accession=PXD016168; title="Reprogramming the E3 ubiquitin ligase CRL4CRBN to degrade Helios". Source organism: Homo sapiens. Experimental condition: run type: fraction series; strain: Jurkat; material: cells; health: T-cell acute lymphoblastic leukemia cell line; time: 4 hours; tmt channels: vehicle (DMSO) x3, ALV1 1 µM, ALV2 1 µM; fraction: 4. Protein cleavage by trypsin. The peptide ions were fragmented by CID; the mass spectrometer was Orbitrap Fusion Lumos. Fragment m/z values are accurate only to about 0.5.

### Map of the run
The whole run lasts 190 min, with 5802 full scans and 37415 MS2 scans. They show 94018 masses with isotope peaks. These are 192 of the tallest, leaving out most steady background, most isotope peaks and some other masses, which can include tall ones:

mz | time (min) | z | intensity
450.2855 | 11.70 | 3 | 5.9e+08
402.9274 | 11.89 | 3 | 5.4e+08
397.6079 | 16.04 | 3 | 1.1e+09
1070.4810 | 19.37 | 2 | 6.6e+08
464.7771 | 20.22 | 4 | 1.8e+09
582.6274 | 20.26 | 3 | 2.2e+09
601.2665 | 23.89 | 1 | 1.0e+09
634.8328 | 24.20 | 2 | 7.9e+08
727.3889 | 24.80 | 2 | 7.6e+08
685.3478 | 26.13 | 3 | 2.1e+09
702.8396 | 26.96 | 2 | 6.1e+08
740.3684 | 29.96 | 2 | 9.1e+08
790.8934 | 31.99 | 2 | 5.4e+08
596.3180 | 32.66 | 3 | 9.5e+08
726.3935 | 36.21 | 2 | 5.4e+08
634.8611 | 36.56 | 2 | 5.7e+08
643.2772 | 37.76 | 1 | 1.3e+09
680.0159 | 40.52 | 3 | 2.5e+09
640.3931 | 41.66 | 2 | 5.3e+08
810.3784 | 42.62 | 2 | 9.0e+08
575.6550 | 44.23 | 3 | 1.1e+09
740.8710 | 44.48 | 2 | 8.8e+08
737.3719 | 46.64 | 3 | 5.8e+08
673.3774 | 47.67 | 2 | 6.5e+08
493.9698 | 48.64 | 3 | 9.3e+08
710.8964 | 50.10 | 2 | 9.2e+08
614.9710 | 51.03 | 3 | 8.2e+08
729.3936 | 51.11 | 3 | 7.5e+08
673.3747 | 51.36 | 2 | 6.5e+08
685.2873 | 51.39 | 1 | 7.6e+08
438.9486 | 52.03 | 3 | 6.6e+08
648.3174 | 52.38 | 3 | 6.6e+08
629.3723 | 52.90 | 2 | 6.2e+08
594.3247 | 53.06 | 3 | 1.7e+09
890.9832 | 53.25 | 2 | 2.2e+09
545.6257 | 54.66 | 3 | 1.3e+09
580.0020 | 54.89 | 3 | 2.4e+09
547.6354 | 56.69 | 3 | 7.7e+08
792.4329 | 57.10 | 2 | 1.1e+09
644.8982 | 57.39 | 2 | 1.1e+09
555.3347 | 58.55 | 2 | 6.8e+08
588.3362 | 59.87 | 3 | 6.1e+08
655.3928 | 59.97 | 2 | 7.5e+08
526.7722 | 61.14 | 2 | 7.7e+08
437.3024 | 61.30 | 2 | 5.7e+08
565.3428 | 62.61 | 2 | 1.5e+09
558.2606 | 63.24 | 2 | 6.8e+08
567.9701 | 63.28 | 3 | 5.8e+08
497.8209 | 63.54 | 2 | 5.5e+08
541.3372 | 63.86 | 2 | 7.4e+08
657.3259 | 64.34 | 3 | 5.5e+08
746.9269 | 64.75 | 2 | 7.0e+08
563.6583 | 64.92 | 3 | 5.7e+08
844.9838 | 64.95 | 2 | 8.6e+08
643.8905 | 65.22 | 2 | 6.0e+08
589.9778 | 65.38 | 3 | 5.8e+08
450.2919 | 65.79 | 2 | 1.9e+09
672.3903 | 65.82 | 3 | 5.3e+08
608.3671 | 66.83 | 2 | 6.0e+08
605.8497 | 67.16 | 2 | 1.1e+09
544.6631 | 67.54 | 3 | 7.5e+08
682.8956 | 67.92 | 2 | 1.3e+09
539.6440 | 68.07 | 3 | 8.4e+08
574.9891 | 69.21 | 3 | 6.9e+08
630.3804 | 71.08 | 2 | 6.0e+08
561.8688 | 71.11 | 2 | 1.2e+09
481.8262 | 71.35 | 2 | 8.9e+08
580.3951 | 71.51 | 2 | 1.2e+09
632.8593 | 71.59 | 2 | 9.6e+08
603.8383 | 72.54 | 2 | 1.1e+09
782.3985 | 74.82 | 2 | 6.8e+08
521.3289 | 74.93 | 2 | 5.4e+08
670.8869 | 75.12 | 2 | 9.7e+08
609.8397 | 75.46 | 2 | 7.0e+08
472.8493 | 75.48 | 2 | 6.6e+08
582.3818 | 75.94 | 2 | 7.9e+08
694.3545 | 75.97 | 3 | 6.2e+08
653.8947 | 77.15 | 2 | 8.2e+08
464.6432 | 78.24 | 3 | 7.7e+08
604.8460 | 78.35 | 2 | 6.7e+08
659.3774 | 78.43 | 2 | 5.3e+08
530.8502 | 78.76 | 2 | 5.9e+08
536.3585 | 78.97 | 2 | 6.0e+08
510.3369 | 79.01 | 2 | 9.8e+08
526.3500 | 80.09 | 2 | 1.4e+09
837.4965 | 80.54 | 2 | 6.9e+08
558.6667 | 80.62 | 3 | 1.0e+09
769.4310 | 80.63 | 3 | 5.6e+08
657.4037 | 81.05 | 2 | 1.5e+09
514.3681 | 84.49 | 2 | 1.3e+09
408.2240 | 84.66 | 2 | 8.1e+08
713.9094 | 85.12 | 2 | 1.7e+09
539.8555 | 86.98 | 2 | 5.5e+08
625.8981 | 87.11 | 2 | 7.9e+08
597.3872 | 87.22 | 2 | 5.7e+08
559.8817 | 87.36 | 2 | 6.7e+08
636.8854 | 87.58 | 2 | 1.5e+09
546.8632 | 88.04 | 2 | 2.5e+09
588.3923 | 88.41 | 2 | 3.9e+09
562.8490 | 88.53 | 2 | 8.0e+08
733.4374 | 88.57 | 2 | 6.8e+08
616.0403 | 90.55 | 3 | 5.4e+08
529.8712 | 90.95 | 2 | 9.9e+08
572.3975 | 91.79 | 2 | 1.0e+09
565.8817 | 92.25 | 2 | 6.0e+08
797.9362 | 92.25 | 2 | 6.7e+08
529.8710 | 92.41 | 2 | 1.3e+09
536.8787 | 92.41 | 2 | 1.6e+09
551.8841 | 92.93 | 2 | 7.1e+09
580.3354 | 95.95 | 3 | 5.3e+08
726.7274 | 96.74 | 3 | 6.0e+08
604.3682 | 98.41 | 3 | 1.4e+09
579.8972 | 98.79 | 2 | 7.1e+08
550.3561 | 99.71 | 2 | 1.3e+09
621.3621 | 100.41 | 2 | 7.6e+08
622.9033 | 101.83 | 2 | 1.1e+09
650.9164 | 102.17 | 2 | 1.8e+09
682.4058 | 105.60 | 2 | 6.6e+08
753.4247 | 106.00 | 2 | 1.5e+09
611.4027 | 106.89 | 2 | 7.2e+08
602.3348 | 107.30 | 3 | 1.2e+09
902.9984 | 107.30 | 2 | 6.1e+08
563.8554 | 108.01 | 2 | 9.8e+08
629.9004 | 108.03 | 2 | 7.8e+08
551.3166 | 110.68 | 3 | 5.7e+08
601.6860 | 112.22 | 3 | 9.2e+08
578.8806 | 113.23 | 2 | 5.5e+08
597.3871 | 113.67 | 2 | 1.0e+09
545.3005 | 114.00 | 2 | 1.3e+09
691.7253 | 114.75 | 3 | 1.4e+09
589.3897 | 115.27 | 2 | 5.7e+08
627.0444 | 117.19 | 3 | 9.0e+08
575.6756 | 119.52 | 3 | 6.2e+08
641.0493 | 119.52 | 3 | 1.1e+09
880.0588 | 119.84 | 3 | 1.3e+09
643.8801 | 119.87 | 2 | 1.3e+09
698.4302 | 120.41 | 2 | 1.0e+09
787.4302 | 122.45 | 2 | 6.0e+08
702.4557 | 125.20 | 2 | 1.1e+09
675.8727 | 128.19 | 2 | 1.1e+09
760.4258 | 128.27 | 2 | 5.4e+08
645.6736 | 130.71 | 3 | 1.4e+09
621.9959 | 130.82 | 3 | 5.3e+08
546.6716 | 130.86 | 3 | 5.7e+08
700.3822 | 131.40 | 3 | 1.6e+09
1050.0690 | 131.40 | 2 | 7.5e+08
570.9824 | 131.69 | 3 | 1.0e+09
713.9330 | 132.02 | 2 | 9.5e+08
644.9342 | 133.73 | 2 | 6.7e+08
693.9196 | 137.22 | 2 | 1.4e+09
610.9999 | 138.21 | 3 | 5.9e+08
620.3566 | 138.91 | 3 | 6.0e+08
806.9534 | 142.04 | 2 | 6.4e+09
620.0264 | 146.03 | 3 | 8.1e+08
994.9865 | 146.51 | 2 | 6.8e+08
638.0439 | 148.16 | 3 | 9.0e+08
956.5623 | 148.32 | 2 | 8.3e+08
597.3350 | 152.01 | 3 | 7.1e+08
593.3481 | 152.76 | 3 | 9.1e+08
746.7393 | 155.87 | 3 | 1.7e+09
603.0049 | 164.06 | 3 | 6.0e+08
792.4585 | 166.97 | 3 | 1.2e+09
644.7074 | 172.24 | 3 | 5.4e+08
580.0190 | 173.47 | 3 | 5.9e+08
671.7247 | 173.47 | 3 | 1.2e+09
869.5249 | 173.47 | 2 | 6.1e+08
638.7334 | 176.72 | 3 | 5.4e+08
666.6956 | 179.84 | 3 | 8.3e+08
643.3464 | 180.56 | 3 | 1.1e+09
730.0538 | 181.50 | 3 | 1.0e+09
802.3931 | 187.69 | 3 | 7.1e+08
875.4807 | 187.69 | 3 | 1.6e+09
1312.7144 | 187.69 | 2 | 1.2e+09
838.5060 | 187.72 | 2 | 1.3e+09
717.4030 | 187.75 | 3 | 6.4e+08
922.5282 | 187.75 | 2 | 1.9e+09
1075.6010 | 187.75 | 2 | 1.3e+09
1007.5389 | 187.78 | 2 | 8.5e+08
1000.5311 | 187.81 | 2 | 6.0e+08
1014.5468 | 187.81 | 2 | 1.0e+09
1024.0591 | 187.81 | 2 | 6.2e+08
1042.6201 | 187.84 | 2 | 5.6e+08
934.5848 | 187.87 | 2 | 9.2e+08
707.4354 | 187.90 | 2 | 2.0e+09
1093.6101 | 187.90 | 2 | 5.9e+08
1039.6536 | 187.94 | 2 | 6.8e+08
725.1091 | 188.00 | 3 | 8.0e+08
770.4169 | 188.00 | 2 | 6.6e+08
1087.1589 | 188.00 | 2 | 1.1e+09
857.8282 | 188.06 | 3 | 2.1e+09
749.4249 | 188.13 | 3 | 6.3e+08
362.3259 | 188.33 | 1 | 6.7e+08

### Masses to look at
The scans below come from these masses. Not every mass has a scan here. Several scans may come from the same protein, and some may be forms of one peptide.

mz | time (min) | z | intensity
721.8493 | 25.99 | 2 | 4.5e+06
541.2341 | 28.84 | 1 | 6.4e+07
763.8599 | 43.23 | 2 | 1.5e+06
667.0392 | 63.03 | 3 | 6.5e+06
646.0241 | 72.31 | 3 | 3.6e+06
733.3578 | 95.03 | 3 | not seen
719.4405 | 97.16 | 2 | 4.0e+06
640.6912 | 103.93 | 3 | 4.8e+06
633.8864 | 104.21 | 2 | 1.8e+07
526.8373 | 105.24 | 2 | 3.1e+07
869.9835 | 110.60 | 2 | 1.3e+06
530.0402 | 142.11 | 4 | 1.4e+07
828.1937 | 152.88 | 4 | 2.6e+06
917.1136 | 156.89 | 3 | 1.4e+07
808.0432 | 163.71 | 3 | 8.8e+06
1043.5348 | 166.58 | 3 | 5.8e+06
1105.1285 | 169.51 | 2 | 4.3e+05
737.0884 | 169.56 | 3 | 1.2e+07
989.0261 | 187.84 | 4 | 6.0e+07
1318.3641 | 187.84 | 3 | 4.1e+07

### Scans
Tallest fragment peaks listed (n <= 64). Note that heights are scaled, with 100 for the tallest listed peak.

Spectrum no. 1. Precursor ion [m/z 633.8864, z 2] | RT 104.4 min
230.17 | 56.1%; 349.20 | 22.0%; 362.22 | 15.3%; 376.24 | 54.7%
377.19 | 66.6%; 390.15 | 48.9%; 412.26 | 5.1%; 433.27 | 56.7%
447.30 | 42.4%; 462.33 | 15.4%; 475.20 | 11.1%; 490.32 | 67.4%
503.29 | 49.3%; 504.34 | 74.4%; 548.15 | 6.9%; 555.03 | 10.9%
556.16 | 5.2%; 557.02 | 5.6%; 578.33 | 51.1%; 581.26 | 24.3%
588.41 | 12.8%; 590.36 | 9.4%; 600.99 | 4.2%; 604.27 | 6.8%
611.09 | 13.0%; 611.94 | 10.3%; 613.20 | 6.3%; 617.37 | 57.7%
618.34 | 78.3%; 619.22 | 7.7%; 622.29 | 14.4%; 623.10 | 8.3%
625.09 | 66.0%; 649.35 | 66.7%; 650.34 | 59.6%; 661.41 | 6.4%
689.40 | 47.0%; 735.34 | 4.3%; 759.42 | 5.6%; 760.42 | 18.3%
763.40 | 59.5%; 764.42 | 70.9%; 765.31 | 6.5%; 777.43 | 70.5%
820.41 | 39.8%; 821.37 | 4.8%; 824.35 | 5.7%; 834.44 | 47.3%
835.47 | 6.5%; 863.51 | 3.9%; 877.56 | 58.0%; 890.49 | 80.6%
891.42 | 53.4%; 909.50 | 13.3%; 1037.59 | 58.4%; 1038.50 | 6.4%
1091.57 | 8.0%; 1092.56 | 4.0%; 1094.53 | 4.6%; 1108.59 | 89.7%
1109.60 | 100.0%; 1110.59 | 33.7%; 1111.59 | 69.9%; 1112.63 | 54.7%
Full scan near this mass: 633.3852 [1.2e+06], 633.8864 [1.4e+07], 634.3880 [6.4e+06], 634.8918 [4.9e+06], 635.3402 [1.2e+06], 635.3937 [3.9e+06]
Leading candidate: [+229.1629]-FLQAMAK[+229.1629], 99%
Peak annotations:
ion	m/z
a1	349.20
y1	376.24
b1	377.19
y2	447.30
a2	462.33
b2	490.32
y3	578.33
a3	590.36
b3	618.34
b3 13C	619.22
p-H2O++	625.09
y4	649.35
a4	661.41
b4	689.40
y5-H2O	759.42
y5-NH3	760.42
y5	777.43
b5	820.41
b5 13C	821.37
a6	863.51
y6	890.49

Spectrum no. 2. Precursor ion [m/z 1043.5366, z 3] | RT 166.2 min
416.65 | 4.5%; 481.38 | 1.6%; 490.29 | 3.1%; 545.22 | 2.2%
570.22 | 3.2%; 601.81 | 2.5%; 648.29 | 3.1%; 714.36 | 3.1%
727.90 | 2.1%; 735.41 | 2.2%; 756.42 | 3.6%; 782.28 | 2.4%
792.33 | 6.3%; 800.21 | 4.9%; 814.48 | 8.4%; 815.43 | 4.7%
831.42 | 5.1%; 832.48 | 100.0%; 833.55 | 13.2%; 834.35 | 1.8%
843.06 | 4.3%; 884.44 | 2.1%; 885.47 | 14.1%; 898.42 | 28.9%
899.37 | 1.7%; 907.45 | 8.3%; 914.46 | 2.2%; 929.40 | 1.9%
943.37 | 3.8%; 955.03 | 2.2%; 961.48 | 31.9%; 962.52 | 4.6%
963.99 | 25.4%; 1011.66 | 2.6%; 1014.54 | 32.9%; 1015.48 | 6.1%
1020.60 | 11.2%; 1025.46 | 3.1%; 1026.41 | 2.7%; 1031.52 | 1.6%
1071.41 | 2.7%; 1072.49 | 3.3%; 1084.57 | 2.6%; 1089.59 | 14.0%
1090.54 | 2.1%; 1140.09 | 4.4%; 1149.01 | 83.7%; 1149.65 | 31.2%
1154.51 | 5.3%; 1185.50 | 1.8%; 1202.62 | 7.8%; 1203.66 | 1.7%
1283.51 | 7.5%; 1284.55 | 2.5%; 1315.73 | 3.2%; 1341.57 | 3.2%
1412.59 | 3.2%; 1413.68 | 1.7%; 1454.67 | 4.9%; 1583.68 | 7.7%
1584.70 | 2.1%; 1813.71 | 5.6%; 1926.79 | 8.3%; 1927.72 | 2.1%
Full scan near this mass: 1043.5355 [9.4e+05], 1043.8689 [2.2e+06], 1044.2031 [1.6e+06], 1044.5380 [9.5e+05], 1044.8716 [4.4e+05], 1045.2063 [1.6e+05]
Leading candidate: [+229.1629]-LEGNLEEPDDLETEILQEPSGTNK[+229.1629], 99%
Peak annotations:
ion	m/z
y6++	416.65
y2	490.29
y8++	545.22
y9++	601.81
y4	648.29
y5	735.41
b5	756.42
b12++	792.33
y6-H2O	814.48
y6	832.48
y6 13C	833.55
b13++	843.06
b6	885.47
b14-H2O++	898.42
b14++	907.45
b15-H2O++	955.03
y7	961.48
y7 13C	962.52
b15++	963.99
b16-H2O++	1011.66
b7	1014.54
b7 13C	1015.48
b16++	1020.60
y8-NH3	1072.49
b17++	1084.57
y8	1089.59
y8 13C	1090.54
b18-H2O++	1140.09
b18++	1149.01
y9	1202.62
y9 13C	1203.66
y10	1315.73
b10	1341.57
b11	1454.67
b12	1583.68
b12 13C	1584.70
b14	1813.71
b15	1926.79
b15 13C	1927.72

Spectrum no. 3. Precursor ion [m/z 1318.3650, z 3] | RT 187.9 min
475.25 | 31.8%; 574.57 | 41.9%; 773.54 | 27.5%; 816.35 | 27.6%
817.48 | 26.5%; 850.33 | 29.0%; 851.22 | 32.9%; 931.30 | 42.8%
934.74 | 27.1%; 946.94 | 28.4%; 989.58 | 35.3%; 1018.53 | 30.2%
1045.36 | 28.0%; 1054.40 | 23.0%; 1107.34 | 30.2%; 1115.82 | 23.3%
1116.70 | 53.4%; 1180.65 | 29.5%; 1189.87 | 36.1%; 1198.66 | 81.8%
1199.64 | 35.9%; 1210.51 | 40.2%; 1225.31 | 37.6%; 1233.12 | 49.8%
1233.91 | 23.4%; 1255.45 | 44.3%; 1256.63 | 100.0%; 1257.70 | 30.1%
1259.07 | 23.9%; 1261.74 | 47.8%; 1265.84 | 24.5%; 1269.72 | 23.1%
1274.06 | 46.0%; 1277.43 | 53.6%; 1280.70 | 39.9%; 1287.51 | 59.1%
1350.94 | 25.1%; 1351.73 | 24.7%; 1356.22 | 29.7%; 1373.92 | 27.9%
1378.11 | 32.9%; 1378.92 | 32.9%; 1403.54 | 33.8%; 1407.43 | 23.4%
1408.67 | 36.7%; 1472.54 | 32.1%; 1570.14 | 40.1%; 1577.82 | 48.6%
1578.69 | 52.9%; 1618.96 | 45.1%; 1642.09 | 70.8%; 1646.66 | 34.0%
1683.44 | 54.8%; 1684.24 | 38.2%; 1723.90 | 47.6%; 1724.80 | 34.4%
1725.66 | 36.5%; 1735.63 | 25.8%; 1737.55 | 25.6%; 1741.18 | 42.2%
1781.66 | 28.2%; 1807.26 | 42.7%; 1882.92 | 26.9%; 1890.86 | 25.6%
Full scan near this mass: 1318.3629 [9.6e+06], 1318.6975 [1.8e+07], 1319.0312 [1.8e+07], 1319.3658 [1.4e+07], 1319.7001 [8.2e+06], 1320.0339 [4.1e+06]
Leading candidate: [+229.1629]-LFVGGLNFNTDEQALEDHFSSFGPISEVVVVK[+229.1629], 90%
Peak annotations:
ion	m/z
y2	475.25
y3	574.57
b6	816.35
b16++	989.58
b18++	1115.82
y9-H2O or b19-NH3++	1180.65
y9	1198.66
y9 13C	1199.64
y10	1255.45
y21++	1274.06
b23++	1378.11
b11	1407.43
y14	1723.90
y14 13C	1724.80
b14	1735.63

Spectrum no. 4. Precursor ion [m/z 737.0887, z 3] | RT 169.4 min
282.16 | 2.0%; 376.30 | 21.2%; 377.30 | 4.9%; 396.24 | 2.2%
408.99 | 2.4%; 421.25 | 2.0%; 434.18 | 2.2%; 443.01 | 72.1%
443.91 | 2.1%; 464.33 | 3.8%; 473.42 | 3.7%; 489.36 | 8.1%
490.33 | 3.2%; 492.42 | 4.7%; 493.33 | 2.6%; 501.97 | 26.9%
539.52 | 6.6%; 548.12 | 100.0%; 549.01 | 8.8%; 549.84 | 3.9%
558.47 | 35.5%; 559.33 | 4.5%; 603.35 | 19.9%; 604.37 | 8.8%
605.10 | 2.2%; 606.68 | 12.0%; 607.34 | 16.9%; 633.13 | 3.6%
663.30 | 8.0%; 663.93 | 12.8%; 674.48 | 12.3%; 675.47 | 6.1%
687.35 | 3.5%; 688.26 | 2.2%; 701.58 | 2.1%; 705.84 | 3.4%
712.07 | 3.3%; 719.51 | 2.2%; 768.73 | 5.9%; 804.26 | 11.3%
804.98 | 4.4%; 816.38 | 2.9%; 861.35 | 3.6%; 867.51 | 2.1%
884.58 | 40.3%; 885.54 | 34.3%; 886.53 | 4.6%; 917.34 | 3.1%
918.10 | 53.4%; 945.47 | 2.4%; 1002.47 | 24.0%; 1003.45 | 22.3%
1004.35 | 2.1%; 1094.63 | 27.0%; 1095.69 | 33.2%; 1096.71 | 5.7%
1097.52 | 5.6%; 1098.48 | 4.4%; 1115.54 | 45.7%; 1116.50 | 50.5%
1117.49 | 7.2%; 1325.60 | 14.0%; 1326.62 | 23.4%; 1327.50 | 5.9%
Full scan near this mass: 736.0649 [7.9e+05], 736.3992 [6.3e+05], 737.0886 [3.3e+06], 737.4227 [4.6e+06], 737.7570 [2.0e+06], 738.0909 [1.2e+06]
Leading candidate: [+229.1629]-AEQEEEGLPLPLANIK[+229.1629], 99%
Peak annotations:
ion	m/z
y1	376.30
y1 13C	377.30
y6++	443.01
y2	489.36
y2 13C	490.33
b7++	501.97
y8++	548.12
b8++	558.47
y3	603.35
b9++	606.68
y10++	633.13
b10++	663.30
y4	674.48
y4 13C	675.47
b4	687.35
b11++	712.07
b13++	804.26
b5	816.38
y6-NH3	867.51
y6	884.58
b6	945.47
b7	1002.47
y8	1094.63
b8	1115.54
b10	1325.60

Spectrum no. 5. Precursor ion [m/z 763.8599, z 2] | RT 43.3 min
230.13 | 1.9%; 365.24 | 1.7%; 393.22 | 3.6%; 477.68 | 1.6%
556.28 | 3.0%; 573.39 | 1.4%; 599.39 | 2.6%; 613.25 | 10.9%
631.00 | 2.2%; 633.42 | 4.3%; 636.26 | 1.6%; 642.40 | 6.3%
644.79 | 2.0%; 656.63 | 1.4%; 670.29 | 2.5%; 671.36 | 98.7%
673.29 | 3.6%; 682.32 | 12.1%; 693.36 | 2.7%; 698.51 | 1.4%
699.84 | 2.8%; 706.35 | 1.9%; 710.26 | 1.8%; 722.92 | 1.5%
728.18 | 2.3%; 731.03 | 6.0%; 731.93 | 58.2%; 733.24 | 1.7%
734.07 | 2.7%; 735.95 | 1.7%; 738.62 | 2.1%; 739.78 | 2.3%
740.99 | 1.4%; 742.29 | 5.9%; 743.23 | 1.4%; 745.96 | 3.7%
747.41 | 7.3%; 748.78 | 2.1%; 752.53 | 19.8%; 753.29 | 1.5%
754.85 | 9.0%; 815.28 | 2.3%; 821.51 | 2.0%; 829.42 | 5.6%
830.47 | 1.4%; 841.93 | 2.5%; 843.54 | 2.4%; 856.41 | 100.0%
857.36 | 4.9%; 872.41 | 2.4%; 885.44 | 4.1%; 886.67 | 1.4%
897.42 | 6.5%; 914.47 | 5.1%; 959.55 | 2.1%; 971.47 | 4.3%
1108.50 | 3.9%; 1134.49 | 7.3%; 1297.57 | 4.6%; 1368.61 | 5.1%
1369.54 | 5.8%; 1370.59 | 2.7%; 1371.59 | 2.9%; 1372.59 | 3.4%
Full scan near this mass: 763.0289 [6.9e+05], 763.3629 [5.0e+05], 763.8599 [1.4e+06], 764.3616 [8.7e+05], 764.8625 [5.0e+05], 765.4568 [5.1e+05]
Leading candidate: [+229.1629]-YYDSRPGGYGY, 99%
Peak annotations:
ion	m/z
a1	365.24
b1	393.22
b2	556.28
y6	613.25
b3	671.36
p-H2O++	754.85
y8	856.41
y8 13C	857.36
b5-NH3	897.42
b5	914.47
y9	971.47
b8-NH3	1108.50
y10	1134.49

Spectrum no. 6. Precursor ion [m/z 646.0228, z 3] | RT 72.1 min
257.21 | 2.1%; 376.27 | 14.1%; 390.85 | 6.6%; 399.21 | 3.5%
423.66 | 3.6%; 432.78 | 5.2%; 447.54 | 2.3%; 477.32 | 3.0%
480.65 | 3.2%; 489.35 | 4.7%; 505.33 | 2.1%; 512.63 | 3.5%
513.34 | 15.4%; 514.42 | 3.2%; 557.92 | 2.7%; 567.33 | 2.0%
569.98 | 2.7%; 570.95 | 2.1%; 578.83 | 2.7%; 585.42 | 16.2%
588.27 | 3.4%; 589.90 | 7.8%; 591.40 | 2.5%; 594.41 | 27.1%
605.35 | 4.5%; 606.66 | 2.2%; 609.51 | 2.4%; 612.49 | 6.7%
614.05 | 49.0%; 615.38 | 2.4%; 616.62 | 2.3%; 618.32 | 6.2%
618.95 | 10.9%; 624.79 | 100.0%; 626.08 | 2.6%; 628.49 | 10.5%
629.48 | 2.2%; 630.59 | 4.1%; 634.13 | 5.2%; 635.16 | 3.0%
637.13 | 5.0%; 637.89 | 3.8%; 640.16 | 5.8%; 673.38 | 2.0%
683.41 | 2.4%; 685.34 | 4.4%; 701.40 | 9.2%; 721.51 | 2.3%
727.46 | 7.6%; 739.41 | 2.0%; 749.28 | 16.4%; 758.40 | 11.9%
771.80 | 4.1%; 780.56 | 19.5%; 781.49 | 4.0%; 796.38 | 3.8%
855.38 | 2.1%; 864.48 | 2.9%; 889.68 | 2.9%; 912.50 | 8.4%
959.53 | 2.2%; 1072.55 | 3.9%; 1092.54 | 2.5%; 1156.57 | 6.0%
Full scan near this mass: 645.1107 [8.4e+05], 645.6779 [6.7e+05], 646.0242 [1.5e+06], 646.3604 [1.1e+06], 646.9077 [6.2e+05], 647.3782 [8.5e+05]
Leading candidate: [+229.1629]-DGWLGPGPM[+15.9949]PAVHK[+229.1629], 99%
Peak annotations:
ion	m/z
y2++	257.21
y1	376.27
b8++	505.33
y2	513.34
y2 13C	514.42
b9++	578.83
b3	588.27
y9++	589.90
y3-H2O	594.41
y3	612.49
b4	701.40
b5	758.40
y5	780.56
y5 13C	781.49
b6	855.38
b7	912.50
b9	1156.57

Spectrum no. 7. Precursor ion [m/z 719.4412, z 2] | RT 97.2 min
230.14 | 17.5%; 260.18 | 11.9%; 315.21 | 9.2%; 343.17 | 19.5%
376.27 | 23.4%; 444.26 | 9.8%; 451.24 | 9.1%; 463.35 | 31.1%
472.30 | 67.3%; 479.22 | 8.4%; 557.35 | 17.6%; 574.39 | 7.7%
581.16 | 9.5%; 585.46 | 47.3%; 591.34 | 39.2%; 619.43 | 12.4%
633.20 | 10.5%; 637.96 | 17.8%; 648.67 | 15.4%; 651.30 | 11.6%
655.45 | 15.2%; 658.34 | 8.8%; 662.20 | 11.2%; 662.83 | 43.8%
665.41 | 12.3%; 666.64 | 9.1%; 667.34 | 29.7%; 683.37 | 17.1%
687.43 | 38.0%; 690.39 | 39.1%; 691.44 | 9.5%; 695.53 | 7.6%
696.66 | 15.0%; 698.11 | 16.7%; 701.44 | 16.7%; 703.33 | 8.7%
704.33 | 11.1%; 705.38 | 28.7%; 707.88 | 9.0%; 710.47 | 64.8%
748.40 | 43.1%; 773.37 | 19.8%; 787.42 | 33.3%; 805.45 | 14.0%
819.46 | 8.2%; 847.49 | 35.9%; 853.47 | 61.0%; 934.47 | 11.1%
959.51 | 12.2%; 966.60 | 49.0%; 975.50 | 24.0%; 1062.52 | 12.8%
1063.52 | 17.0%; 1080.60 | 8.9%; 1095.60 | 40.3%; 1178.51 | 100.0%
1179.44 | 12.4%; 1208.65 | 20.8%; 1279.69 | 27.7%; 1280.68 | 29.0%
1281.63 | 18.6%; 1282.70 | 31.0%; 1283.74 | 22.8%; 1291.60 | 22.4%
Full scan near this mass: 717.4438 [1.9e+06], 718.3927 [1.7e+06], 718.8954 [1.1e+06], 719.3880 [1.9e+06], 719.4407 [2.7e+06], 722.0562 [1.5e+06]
Leading candidate: [+229.1629]-LEIYVQSK[+229.1629], 99%
Peak annotations:
ion	m/z
a1	315.21
b1	343.17
y1	376.27
a2	444.26
y2	463.35
b2	472.30
a3	557.35
y3-NH3	574.39
b3	585.46
y3	591.34
y4	690.39
y4 13C	691.44
p-H2O++	710.47
b4	748.40
a5	819.46
b5	847.49
y5	853.47
y6	966.60
b6	975.50
b7	1062.52
y7	1095.60

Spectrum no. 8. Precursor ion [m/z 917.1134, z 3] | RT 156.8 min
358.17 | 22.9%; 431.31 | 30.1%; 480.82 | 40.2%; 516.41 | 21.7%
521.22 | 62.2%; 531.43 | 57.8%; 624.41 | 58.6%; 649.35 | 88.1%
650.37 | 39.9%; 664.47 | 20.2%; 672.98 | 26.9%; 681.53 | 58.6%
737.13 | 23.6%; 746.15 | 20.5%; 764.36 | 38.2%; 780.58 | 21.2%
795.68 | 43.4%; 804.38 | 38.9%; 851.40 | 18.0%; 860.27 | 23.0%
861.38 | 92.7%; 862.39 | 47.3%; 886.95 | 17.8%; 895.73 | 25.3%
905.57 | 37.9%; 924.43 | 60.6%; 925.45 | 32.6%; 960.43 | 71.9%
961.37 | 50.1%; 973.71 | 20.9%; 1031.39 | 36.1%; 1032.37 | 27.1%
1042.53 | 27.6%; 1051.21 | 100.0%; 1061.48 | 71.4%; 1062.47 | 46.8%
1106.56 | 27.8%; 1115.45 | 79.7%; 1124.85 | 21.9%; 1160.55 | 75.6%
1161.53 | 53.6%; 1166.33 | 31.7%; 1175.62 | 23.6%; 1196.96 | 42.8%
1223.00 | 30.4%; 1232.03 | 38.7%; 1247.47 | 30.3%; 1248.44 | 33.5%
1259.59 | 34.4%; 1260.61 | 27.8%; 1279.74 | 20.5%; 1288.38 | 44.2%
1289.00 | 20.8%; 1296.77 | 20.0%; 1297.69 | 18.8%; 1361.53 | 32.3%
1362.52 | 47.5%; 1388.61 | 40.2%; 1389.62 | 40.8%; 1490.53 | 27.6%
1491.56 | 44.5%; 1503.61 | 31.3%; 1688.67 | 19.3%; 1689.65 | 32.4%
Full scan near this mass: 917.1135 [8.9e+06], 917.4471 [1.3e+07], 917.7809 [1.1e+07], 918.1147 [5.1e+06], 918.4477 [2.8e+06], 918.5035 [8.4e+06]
Leading candidate: [+229.1629]-QYPWGVAEVENGEHC[+57.0215]DFTILR, 99%
Peak annotations:
ion	m/z
b1	358.17
b7++	516.41
b2	521.22
y8++	531.43
y10++	624.41
y5	649.35
y5 13C	650.37
y11++	681.53
y12++	746.15
y6	764.36
b12++	780.58
y13++	795.68
b4	804.38
y14++	860.27
b5	861.38
b5 13C	862.39
y15++	895.73
y7	924.43
y7 13C	925.45
b6	960.43
b6 13C	961.37
y17++	973.71
b7	1031.39
b7 13C	1032.37
b16++	1051.21
y8	1061.48
y8 13C	1062.47
y19++ or b17-H2O++	1115.45
b17++	1124.85
b8	1160.55
b8 13C	1161.53
y20++	1196.96
b19++	1232.03
y10	1247.47
b9	1259.59
b9 13C	1260.61
b20++	1288.38
y11	1361.53
b10	1388.61
b10 13C	1389.62
y12	1490.53
b13	1688.67

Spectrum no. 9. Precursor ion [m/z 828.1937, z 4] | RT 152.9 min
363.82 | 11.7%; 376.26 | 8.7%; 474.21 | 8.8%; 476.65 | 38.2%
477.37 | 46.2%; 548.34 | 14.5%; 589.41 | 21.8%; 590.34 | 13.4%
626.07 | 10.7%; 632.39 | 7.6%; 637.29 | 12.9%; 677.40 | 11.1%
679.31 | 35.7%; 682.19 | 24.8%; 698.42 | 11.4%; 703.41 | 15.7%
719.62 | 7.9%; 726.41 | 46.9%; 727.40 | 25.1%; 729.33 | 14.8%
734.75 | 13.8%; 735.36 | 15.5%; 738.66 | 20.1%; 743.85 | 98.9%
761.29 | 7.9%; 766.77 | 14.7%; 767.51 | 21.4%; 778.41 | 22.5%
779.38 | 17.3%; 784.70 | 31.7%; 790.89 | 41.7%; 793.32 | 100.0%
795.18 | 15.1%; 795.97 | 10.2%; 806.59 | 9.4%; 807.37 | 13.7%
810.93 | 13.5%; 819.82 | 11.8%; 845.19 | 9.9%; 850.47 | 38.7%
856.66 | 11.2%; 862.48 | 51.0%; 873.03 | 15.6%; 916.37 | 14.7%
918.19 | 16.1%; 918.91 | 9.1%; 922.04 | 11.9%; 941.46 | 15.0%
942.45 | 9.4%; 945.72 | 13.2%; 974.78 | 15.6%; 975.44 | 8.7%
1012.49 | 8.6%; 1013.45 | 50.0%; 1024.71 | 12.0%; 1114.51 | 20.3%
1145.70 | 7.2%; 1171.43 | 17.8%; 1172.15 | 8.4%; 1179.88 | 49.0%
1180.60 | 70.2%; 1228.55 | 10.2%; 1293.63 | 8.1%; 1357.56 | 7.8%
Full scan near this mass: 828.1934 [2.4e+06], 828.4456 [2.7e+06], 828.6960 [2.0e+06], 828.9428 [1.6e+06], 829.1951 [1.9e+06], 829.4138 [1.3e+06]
Leading candidate: [+229.1629]-FVIHPES[-18.0106]NNLIIIETDHNAYTEATK[+229.1629], 60%; alternatively [+229.1629]-FVIHPE[-18.0106]SNNLIIIETDHNAYTEATK[+229.1629], 25%
The peaks do not settle the modification site.
Peak annotations, taking the likeliest candidate:
ion	m/z
b4++	363.82
y1	376.26
y2	477.37
y3	548.34
b3	589.41
y9++	632.39
y4	677.40
a4	698.42
b4	726.41
b4 13C	727.40
b11++	738.66
y5	778.41
b19+++	790.89
b12++	795.18
y21+++	862.48
b14++	916.37
y14++	918.19
y6	941.46
y6 13C	942.45
y15++	974.78
y7	1012.49
y19++	1179.88

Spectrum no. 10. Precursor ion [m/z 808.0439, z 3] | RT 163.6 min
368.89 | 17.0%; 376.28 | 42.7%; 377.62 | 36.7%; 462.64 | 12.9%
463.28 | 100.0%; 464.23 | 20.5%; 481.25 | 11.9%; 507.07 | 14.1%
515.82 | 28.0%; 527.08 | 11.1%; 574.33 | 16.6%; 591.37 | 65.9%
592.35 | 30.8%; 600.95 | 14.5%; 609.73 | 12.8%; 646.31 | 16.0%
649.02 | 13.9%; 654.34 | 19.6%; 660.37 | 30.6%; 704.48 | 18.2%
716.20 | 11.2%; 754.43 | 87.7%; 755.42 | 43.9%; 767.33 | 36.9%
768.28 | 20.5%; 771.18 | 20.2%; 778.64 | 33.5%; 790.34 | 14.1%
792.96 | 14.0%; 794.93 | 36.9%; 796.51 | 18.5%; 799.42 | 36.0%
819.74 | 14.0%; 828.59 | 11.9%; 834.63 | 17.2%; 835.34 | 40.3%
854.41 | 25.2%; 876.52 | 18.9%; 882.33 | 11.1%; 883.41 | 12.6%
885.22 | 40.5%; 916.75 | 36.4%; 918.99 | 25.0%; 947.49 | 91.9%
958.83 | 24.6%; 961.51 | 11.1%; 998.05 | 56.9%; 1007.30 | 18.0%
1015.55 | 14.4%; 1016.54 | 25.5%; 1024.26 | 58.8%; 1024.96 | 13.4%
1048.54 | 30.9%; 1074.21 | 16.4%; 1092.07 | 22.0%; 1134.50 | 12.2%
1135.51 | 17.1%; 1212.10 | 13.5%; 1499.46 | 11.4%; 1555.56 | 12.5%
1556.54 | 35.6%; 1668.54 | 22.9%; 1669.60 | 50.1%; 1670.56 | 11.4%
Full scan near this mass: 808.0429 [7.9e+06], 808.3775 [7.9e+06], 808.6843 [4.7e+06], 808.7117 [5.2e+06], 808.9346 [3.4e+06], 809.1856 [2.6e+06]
Leading candidate: DYLDFLDDEEDQGIYQSK[+229.1629], 99%
Peak annotations:
ion	m/z
y1	376.28
y2	463.28
y2 13C	464.23
b4	507.07
y7++	527.08
y3-NH3	574.33
y3	591.37
y3 13C	592.35
y9++	649.02
b5	654.34
y10-H2O++	704.48
y4	754.43
y4 13C	755.42
b6	767.33
b6 13C	768.28
y11++	771.18
b13++	778.64
y12++	828.59
b14++	835.34
a7	854.41
b7	882.33
y13++	885.22
b15++	916.75
y14++	958.83
b17++	1024.26
b13	1555.56
b14	1668.54

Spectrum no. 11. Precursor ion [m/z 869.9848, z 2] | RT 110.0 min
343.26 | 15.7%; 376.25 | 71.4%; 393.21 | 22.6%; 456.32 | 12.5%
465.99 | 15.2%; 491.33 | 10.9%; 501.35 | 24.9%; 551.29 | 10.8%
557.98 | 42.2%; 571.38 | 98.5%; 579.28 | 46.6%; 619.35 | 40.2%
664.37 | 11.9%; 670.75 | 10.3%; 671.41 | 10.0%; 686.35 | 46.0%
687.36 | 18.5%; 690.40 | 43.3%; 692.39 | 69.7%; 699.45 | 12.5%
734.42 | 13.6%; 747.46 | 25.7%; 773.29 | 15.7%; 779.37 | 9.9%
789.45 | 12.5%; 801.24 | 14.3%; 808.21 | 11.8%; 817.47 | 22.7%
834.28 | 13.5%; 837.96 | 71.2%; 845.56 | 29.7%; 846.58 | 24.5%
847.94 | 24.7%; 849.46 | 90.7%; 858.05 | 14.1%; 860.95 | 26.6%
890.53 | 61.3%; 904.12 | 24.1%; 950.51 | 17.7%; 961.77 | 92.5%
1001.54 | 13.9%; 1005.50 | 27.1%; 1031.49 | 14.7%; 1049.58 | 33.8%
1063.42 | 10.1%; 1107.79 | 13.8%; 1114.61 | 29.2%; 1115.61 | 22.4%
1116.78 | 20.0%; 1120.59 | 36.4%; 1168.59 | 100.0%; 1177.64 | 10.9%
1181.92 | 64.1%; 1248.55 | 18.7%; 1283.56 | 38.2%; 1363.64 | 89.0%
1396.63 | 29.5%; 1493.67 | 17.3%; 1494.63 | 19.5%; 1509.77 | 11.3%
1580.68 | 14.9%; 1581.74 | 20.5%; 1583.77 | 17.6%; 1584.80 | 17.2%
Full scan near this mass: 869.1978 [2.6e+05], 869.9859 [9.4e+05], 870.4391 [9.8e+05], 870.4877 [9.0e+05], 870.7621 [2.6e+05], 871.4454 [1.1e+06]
Leading candidate: [+229.1629]-LLDYDTVAGADK[+229.1629], 99%
Peak annotations:
ion	m/z
b1	343.26
y1	376.25
b2	456.32
y2	491.33
b3	571.38
y4	619.35
y5	690.40
b4	734.42
y6	789.45
b5	849.46
p-H2O++	860.95
y7	890.53
b6	950.51
y8	1005.50
b7-H2O	1031.49
b7	1049.58
b8	1120.59
y9	1168.59
b9	1177.64
b10	1248.55
y10	1283.56
b11	1363.64
y11	1396.63

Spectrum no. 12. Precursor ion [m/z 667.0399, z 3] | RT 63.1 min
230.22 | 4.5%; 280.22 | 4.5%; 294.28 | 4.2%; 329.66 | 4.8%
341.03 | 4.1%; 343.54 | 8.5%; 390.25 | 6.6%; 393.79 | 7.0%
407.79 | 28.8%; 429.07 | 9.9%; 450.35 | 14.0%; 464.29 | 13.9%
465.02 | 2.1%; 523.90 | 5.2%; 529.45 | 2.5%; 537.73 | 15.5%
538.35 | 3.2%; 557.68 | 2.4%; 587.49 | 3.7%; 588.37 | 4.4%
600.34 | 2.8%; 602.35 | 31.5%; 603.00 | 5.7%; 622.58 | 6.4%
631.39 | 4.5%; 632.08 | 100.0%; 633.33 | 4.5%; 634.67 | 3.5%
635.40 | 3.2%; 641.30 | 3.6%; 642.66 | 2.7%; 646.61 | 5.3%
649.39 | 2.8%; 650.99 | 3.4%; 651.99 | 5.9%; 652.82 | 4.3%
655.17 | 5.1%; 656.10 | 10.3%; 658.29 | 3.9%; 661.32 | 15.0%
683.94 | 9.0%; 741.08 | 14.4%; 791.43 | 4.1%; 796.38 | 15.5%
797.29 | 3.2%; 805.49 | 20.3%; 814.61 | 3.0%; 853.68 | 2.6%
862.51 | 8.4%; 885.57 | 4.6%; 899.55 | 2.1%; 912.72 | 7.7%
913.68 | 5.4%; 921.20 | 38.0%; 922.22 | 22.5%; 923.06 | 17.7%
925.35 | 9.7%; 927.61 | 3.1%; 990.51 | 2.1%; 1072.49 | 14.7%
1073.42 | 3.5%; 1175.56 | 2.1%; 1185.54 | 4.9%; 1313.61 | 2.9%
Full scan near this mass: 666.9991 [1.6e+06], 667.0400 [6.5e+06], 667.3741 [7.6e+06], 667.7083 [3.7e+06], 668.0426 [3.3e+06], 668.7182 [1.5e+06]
Leading candidate: [+229.1629]-K[+229.1629]VQIFEYNENTR, 99%
Peak annotations:
ion	m/z
b1++	294.28
y3	390.25
b3++	407.79
b4++	464.29
b5++	537.73
b1	587.49
b6++	602.35
p-H2O+++	661.32
b7++	683.94
b8++	741.08
y6	796.38
y6 13C	797.29
b9++	805.49
b3	814.61
b10++	862.51
y7	925.35
b4	927.61
y8	1072.49
y8 13C	1073.42
y9	1185.54
y10	1313.61

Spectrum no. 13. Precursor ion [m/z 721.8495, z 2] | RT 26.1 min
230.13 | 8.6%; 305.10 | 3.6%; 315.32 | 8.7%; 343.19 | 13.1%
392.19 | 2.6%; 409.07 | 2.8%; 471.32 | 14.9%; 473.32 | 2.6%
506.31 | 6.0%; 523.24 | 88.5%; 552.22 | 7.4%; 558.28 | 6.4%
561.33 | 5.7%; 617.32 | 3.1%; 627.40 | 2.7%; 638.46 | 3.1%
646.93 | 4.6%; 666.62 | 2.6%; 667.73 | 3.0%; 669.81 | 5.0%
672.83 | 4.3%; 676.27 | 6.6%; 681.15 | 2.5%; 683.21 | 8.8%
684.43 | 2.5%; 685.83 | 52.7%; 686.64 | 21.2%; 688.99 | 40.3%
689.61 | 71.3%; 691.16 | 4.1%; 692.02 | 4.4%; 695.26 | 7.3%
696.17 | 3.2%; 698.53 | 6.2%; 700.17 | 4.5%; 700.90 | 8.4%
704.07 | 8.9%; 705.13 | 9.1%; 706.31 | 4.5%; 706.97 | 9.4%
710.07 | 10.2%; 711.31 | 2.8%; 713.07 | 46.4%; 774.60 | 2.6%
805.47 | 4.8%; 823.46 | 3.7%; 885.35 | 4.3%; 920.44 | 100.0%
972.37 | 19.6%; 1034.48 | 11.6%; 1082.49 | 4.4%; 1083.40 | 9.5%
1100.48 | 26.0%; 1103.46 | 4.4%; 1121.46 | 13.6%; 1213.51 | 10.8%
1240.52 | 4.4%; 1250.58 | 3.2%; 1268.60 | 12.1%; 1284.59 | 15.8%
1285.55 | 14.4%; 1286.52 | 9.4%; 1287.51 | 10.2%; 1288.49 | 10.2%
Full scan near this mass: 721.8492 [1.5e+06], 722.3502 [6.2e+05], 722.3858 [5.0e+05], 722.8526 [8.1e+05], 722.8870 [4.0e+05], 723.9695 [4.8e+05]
Leading candidate: [+229.1629]-LQSC[+57.0215]SDNSFR, 99%
Peak annotations:
ion	m/z
y2-NH3	305.10
a1	315.32
b1	343.19
y3-NH3	392.19
b2	471.32
y4-NH3	506.31
y4	523.24
b3	558.28
p-H2O++	713.07
b5	805.47
y7	885.35
b6	920.44
y8	972.37
b7	1034.48
y9-H2O	1082.49
y9-NH3	1083.40
y9	1100.48
b8-H2O	1103.46
b8	1121.46
b9-H2O	1250.58
b9	1268.60

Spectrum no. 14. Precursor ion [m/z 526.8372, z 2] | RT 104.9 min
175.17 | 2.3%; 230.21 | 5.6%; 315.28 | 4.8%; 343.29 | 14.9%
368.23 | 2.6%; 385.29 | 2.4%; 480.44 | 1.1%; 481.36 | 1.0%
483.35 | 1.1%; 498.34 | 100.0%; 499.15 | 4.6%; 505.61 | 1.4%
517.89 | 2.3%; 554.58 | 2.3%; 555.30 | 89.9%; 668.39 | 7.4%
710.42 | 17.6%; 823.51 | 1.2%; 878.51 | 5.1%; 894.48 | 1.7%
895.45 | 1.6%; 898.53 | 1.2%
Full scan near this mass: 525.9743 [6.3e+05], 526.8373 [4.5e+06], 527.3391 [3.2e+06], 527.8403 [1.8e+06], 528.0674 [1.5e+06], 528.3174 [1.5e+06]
Leading candidate: [+229.1629]-LPDIPLR, 98%
Peak annotations:
ion	m/z
y1	175.17
a1	315.28
b1	343.29
y3-NH3	368.23
y3	385.29
y4	498.34
y4 13C	499.15
p-H2O++	517.89
b3	555.30
b4	668.39
y6	710.42
b6	878.51

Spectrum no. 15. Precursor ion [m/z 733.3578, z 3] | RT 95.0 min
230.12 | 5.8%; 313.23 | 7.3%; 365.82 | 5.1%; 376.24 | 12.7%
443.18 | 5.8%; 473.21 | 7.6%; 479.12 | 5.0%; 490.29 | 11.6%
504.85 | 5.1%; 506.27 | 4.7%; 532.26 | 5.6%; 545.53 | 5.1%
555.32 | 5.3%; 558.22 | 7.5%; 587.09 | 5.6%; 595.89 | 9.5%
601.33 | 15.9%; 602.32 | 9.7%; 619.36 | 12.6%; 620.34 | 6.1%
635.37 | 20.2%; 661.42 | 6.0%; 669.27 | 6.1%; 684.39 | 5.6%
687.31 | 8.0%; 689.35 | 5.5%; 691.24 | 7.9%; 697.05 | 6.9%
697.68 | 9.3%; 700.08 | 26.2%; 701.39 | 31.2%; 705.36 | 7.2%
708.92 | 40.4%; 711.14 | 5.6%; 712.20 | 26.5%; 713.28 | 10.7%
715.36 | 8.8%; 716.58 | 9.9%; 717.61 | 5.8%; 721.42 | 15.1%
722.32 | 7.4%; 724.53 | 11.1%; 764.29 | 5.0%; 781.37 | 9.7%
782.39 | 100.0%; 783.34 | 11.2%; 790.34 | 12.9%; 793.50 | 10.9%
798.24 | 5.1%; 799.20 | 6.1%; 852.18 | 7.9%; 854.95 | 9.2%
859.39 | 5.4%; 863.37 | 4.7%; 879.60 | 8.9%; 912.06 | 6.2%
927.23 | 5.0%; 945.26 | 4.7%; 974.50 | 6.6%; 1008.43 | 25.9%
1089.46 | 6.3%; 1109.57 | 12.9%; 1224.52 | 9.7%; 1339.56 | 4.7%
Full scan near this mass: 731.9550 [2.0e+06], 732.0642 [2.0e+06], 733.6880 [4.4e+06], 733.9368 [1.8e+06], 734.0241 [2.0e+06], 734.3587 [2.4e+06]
Leading candidate: [+229.1629]-IYEFPETDDEE[-18.0106]ENK[+229.1629], 65%; alternatively [+229.1629]-IYEFPETDD[-18.0106]EEENK[+229.1629], 15%; alternatively [+229.1629]-IYEFPETDDE[-18.0106]EENK[+229.1629], 10%
The peaks do not settle the modification site.
Peak annotations, taking the likeliest candidate:
ion	m/z
y4++	365.82
y1	376.24
y2	490.29
b2	506.27
b7++	555.32
y8++	595.89
y3-H2O	601.33
y3	619.36
y3 13C	620.34
b3	635.37
b9-H2O++	661.42
y10++	708.92
b4-H2O	764.29
b11-H2O++	781.37
b4 or y11++	782.39
b11++	790.34
b12++	854.95
y5	859.39
b13++	912.06
y6	974.50
b6	1008.43
y7	1089.46
b7	1109.57
b8	1224.52
b9	1339.56

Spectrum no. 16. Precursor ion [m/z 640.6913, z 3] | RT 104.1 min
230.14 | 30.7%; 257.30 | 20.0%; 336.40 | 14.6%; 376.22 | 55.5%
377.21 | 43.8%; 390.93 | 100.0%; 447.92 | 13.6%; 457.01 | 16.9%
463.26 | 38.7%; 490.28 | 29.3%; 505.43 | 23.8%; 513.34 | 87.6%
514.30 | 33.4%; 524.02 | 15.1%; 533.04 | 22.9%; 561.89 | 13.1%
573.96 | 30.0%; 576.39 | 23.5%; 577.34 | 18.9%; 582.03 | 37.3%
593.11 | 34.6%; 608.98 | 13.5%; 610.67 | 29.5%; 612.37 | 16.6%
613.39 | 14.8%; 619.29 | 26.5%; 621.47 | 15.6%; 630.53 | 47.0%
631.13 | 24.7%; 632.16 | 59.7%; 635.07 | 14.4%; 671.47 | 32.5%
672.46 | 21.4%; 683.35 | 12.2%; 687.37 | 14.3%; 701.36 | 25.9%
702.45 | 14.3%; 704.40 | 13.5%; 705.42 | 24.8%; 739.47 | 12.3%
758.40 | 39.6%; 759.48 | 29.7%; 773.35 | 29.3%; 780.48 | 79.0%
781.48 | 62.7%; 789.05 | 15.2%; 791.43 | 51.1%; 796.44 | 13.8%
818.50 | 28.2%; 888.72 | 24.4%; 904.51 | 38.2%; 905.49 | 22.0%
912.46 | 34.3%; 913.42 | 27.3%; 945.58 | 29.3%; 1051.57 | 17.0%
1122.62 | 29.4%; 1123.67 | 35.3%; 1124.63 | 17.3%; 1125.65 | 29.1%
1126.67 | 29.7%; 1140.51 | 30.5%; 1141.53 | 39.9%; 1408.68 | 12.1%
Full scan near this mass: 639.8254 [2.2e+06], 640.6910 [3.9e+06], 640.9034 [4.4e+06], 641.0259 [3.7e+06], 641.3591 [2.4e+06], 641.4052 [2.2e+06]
Relative to scan 6, the neutral mass is about 15.99 Da lighter. Shared peaks include scan 6's b5, b7, b8++, y1, y2, y2++, y3 and y5. Moved by the same mass, divided by the ion's charge: scan 6's b9 to 1140.51, y9++ to 582.03.
Leading candidate: [+229.1629]-DGWLGPGPMPAVHK[+229.1629], 99%
Peak annotations:
ion	m/z
y2++	257.30
y1	376.22
y5++	390.93
b7-H2O++	447.92
b7++	457.01
b8++	505.43
y2	513.34
y2 13C	514.30
b9-H2O++	561.89
y9++	582.03
y10++ or b10-H2O++	610.67
y3	612.37
b10++	619.29
p-H2O+++	635.07
y4 or b4-H2O	683.35
b4	701.36
b4 13C	702.45
b12++	704.40
b5	758.40
b13++	773.35
y5	780.48
b7	912.46
b9	1140.51

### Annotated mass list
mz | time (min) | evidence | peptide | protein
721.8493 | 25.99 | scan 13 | [+229.1629]-LQSC[+57.0215]SDNSFR | BID
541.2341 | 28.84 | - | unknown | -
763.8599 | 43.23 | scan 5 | [+229.1629]-YYDSRPGGYGY | RBM3
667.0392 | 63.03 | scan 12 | [+229.1629]-K[+229.1629]VQIFEYNENTR | SEH1L
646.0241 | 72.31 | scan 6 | [+229.1629]-DGWLGPGPM[+15.9949]PAVHK[+229.1629] | LCOR
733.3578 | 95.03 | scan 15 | [+229.1629]-IYEFPETDDEE[-18.0106]ENK[+229.1629] (site uncertain) | SEPTIN7
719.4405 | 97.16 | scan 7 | [+229.1629]-LEIYVQSK[+229.1629] | LCOR
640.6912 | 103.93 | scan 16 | [+229.1629]-DGWLGPGPMPAVHK[+229.1629] | LCOR
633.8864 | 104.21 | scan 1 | [+229.1629]-FLQAMAK[+229.1629] | INTS8
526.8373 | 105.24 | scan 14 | [+229.1629]-LPDIPLR | INTS8
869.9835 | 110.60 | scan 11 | [+229.1629]-LLDYDTVAGADK[+229.1629] | SF3B3
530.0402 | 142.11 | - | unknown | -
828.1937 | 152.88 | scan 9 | [+229.1629]-FVIHPES[-18.0106]NNLIIIETDHNAYTEATK[+229.1629] (site uncertain) | SF3B3
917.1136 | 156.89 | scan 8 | [+229.1629]-QYPWGVAEVENGEHC[+57.0215]DFTILR | SEPTIN7
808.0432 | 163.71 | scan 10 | DYLDFLDDEEDQGIYQSK[+229.1629] | MCM3
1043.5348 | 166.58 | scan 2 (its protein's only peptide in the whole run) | [+229.1629]-LEGNLEEPDDLETEILQEPSGTNK[+229.1629] | NEK1 (rests on one peptide)
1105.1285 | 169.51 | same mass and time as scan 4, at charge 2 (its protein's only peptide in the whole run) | [+229.1629]-AEQEEEGLPLPLANIK[+229.1629] | ZNF579 (rests on one peptide)
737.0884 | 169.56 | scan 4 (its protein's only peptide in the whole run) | [+229.1629]-AEQEEEGLPLPLANIK[+229.1629] | ZNF579 (rests on one peptide)
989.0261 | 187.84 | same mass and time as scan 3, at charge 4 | [+229.1629]-LFVGGLNFNTDEQALEDHFSSFGPISEVVVVK[+229.1629] | RBM3
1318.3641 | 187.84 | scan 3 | [+229.1629]-LFVGGLNFNTDEQALEDHFSSFGPISEVVVVK[+229.1629] | RBM3

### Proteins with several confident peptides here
- Scans 1 and 14: 2 peptides of Integrator complex subunit 8 (INTS8, Q75QN2). These scans cover residues 650-656 and 986-992 of its 995 residues.
- Scans 3 and 5: 2 peptides of RNA-binding protein 3 (RBM3, P98179). These scans cover residues 8-39 and 117-127 of its 157 residues.
- Scans 6, 7 and 16: 2 peptides of Isoform 3 of Ligand-dependent corepressor (LCOR, Q96JN0-3). These scans cover residues 421-434 and 946-953 of its 1557 residues.
- Scans 8 and 15: 2 peptides of Septin-7 (SEPTIN7, Q16181). These scans cover residues 222-235 and 266-286 of its 437 residues.
- Scans 9 and 11: 2 peptides of Splicing factor 3B subunit 3 (SF3B3, Q15393). These scans cover residues 788-812 and 1038-1049 of its 1217 residues.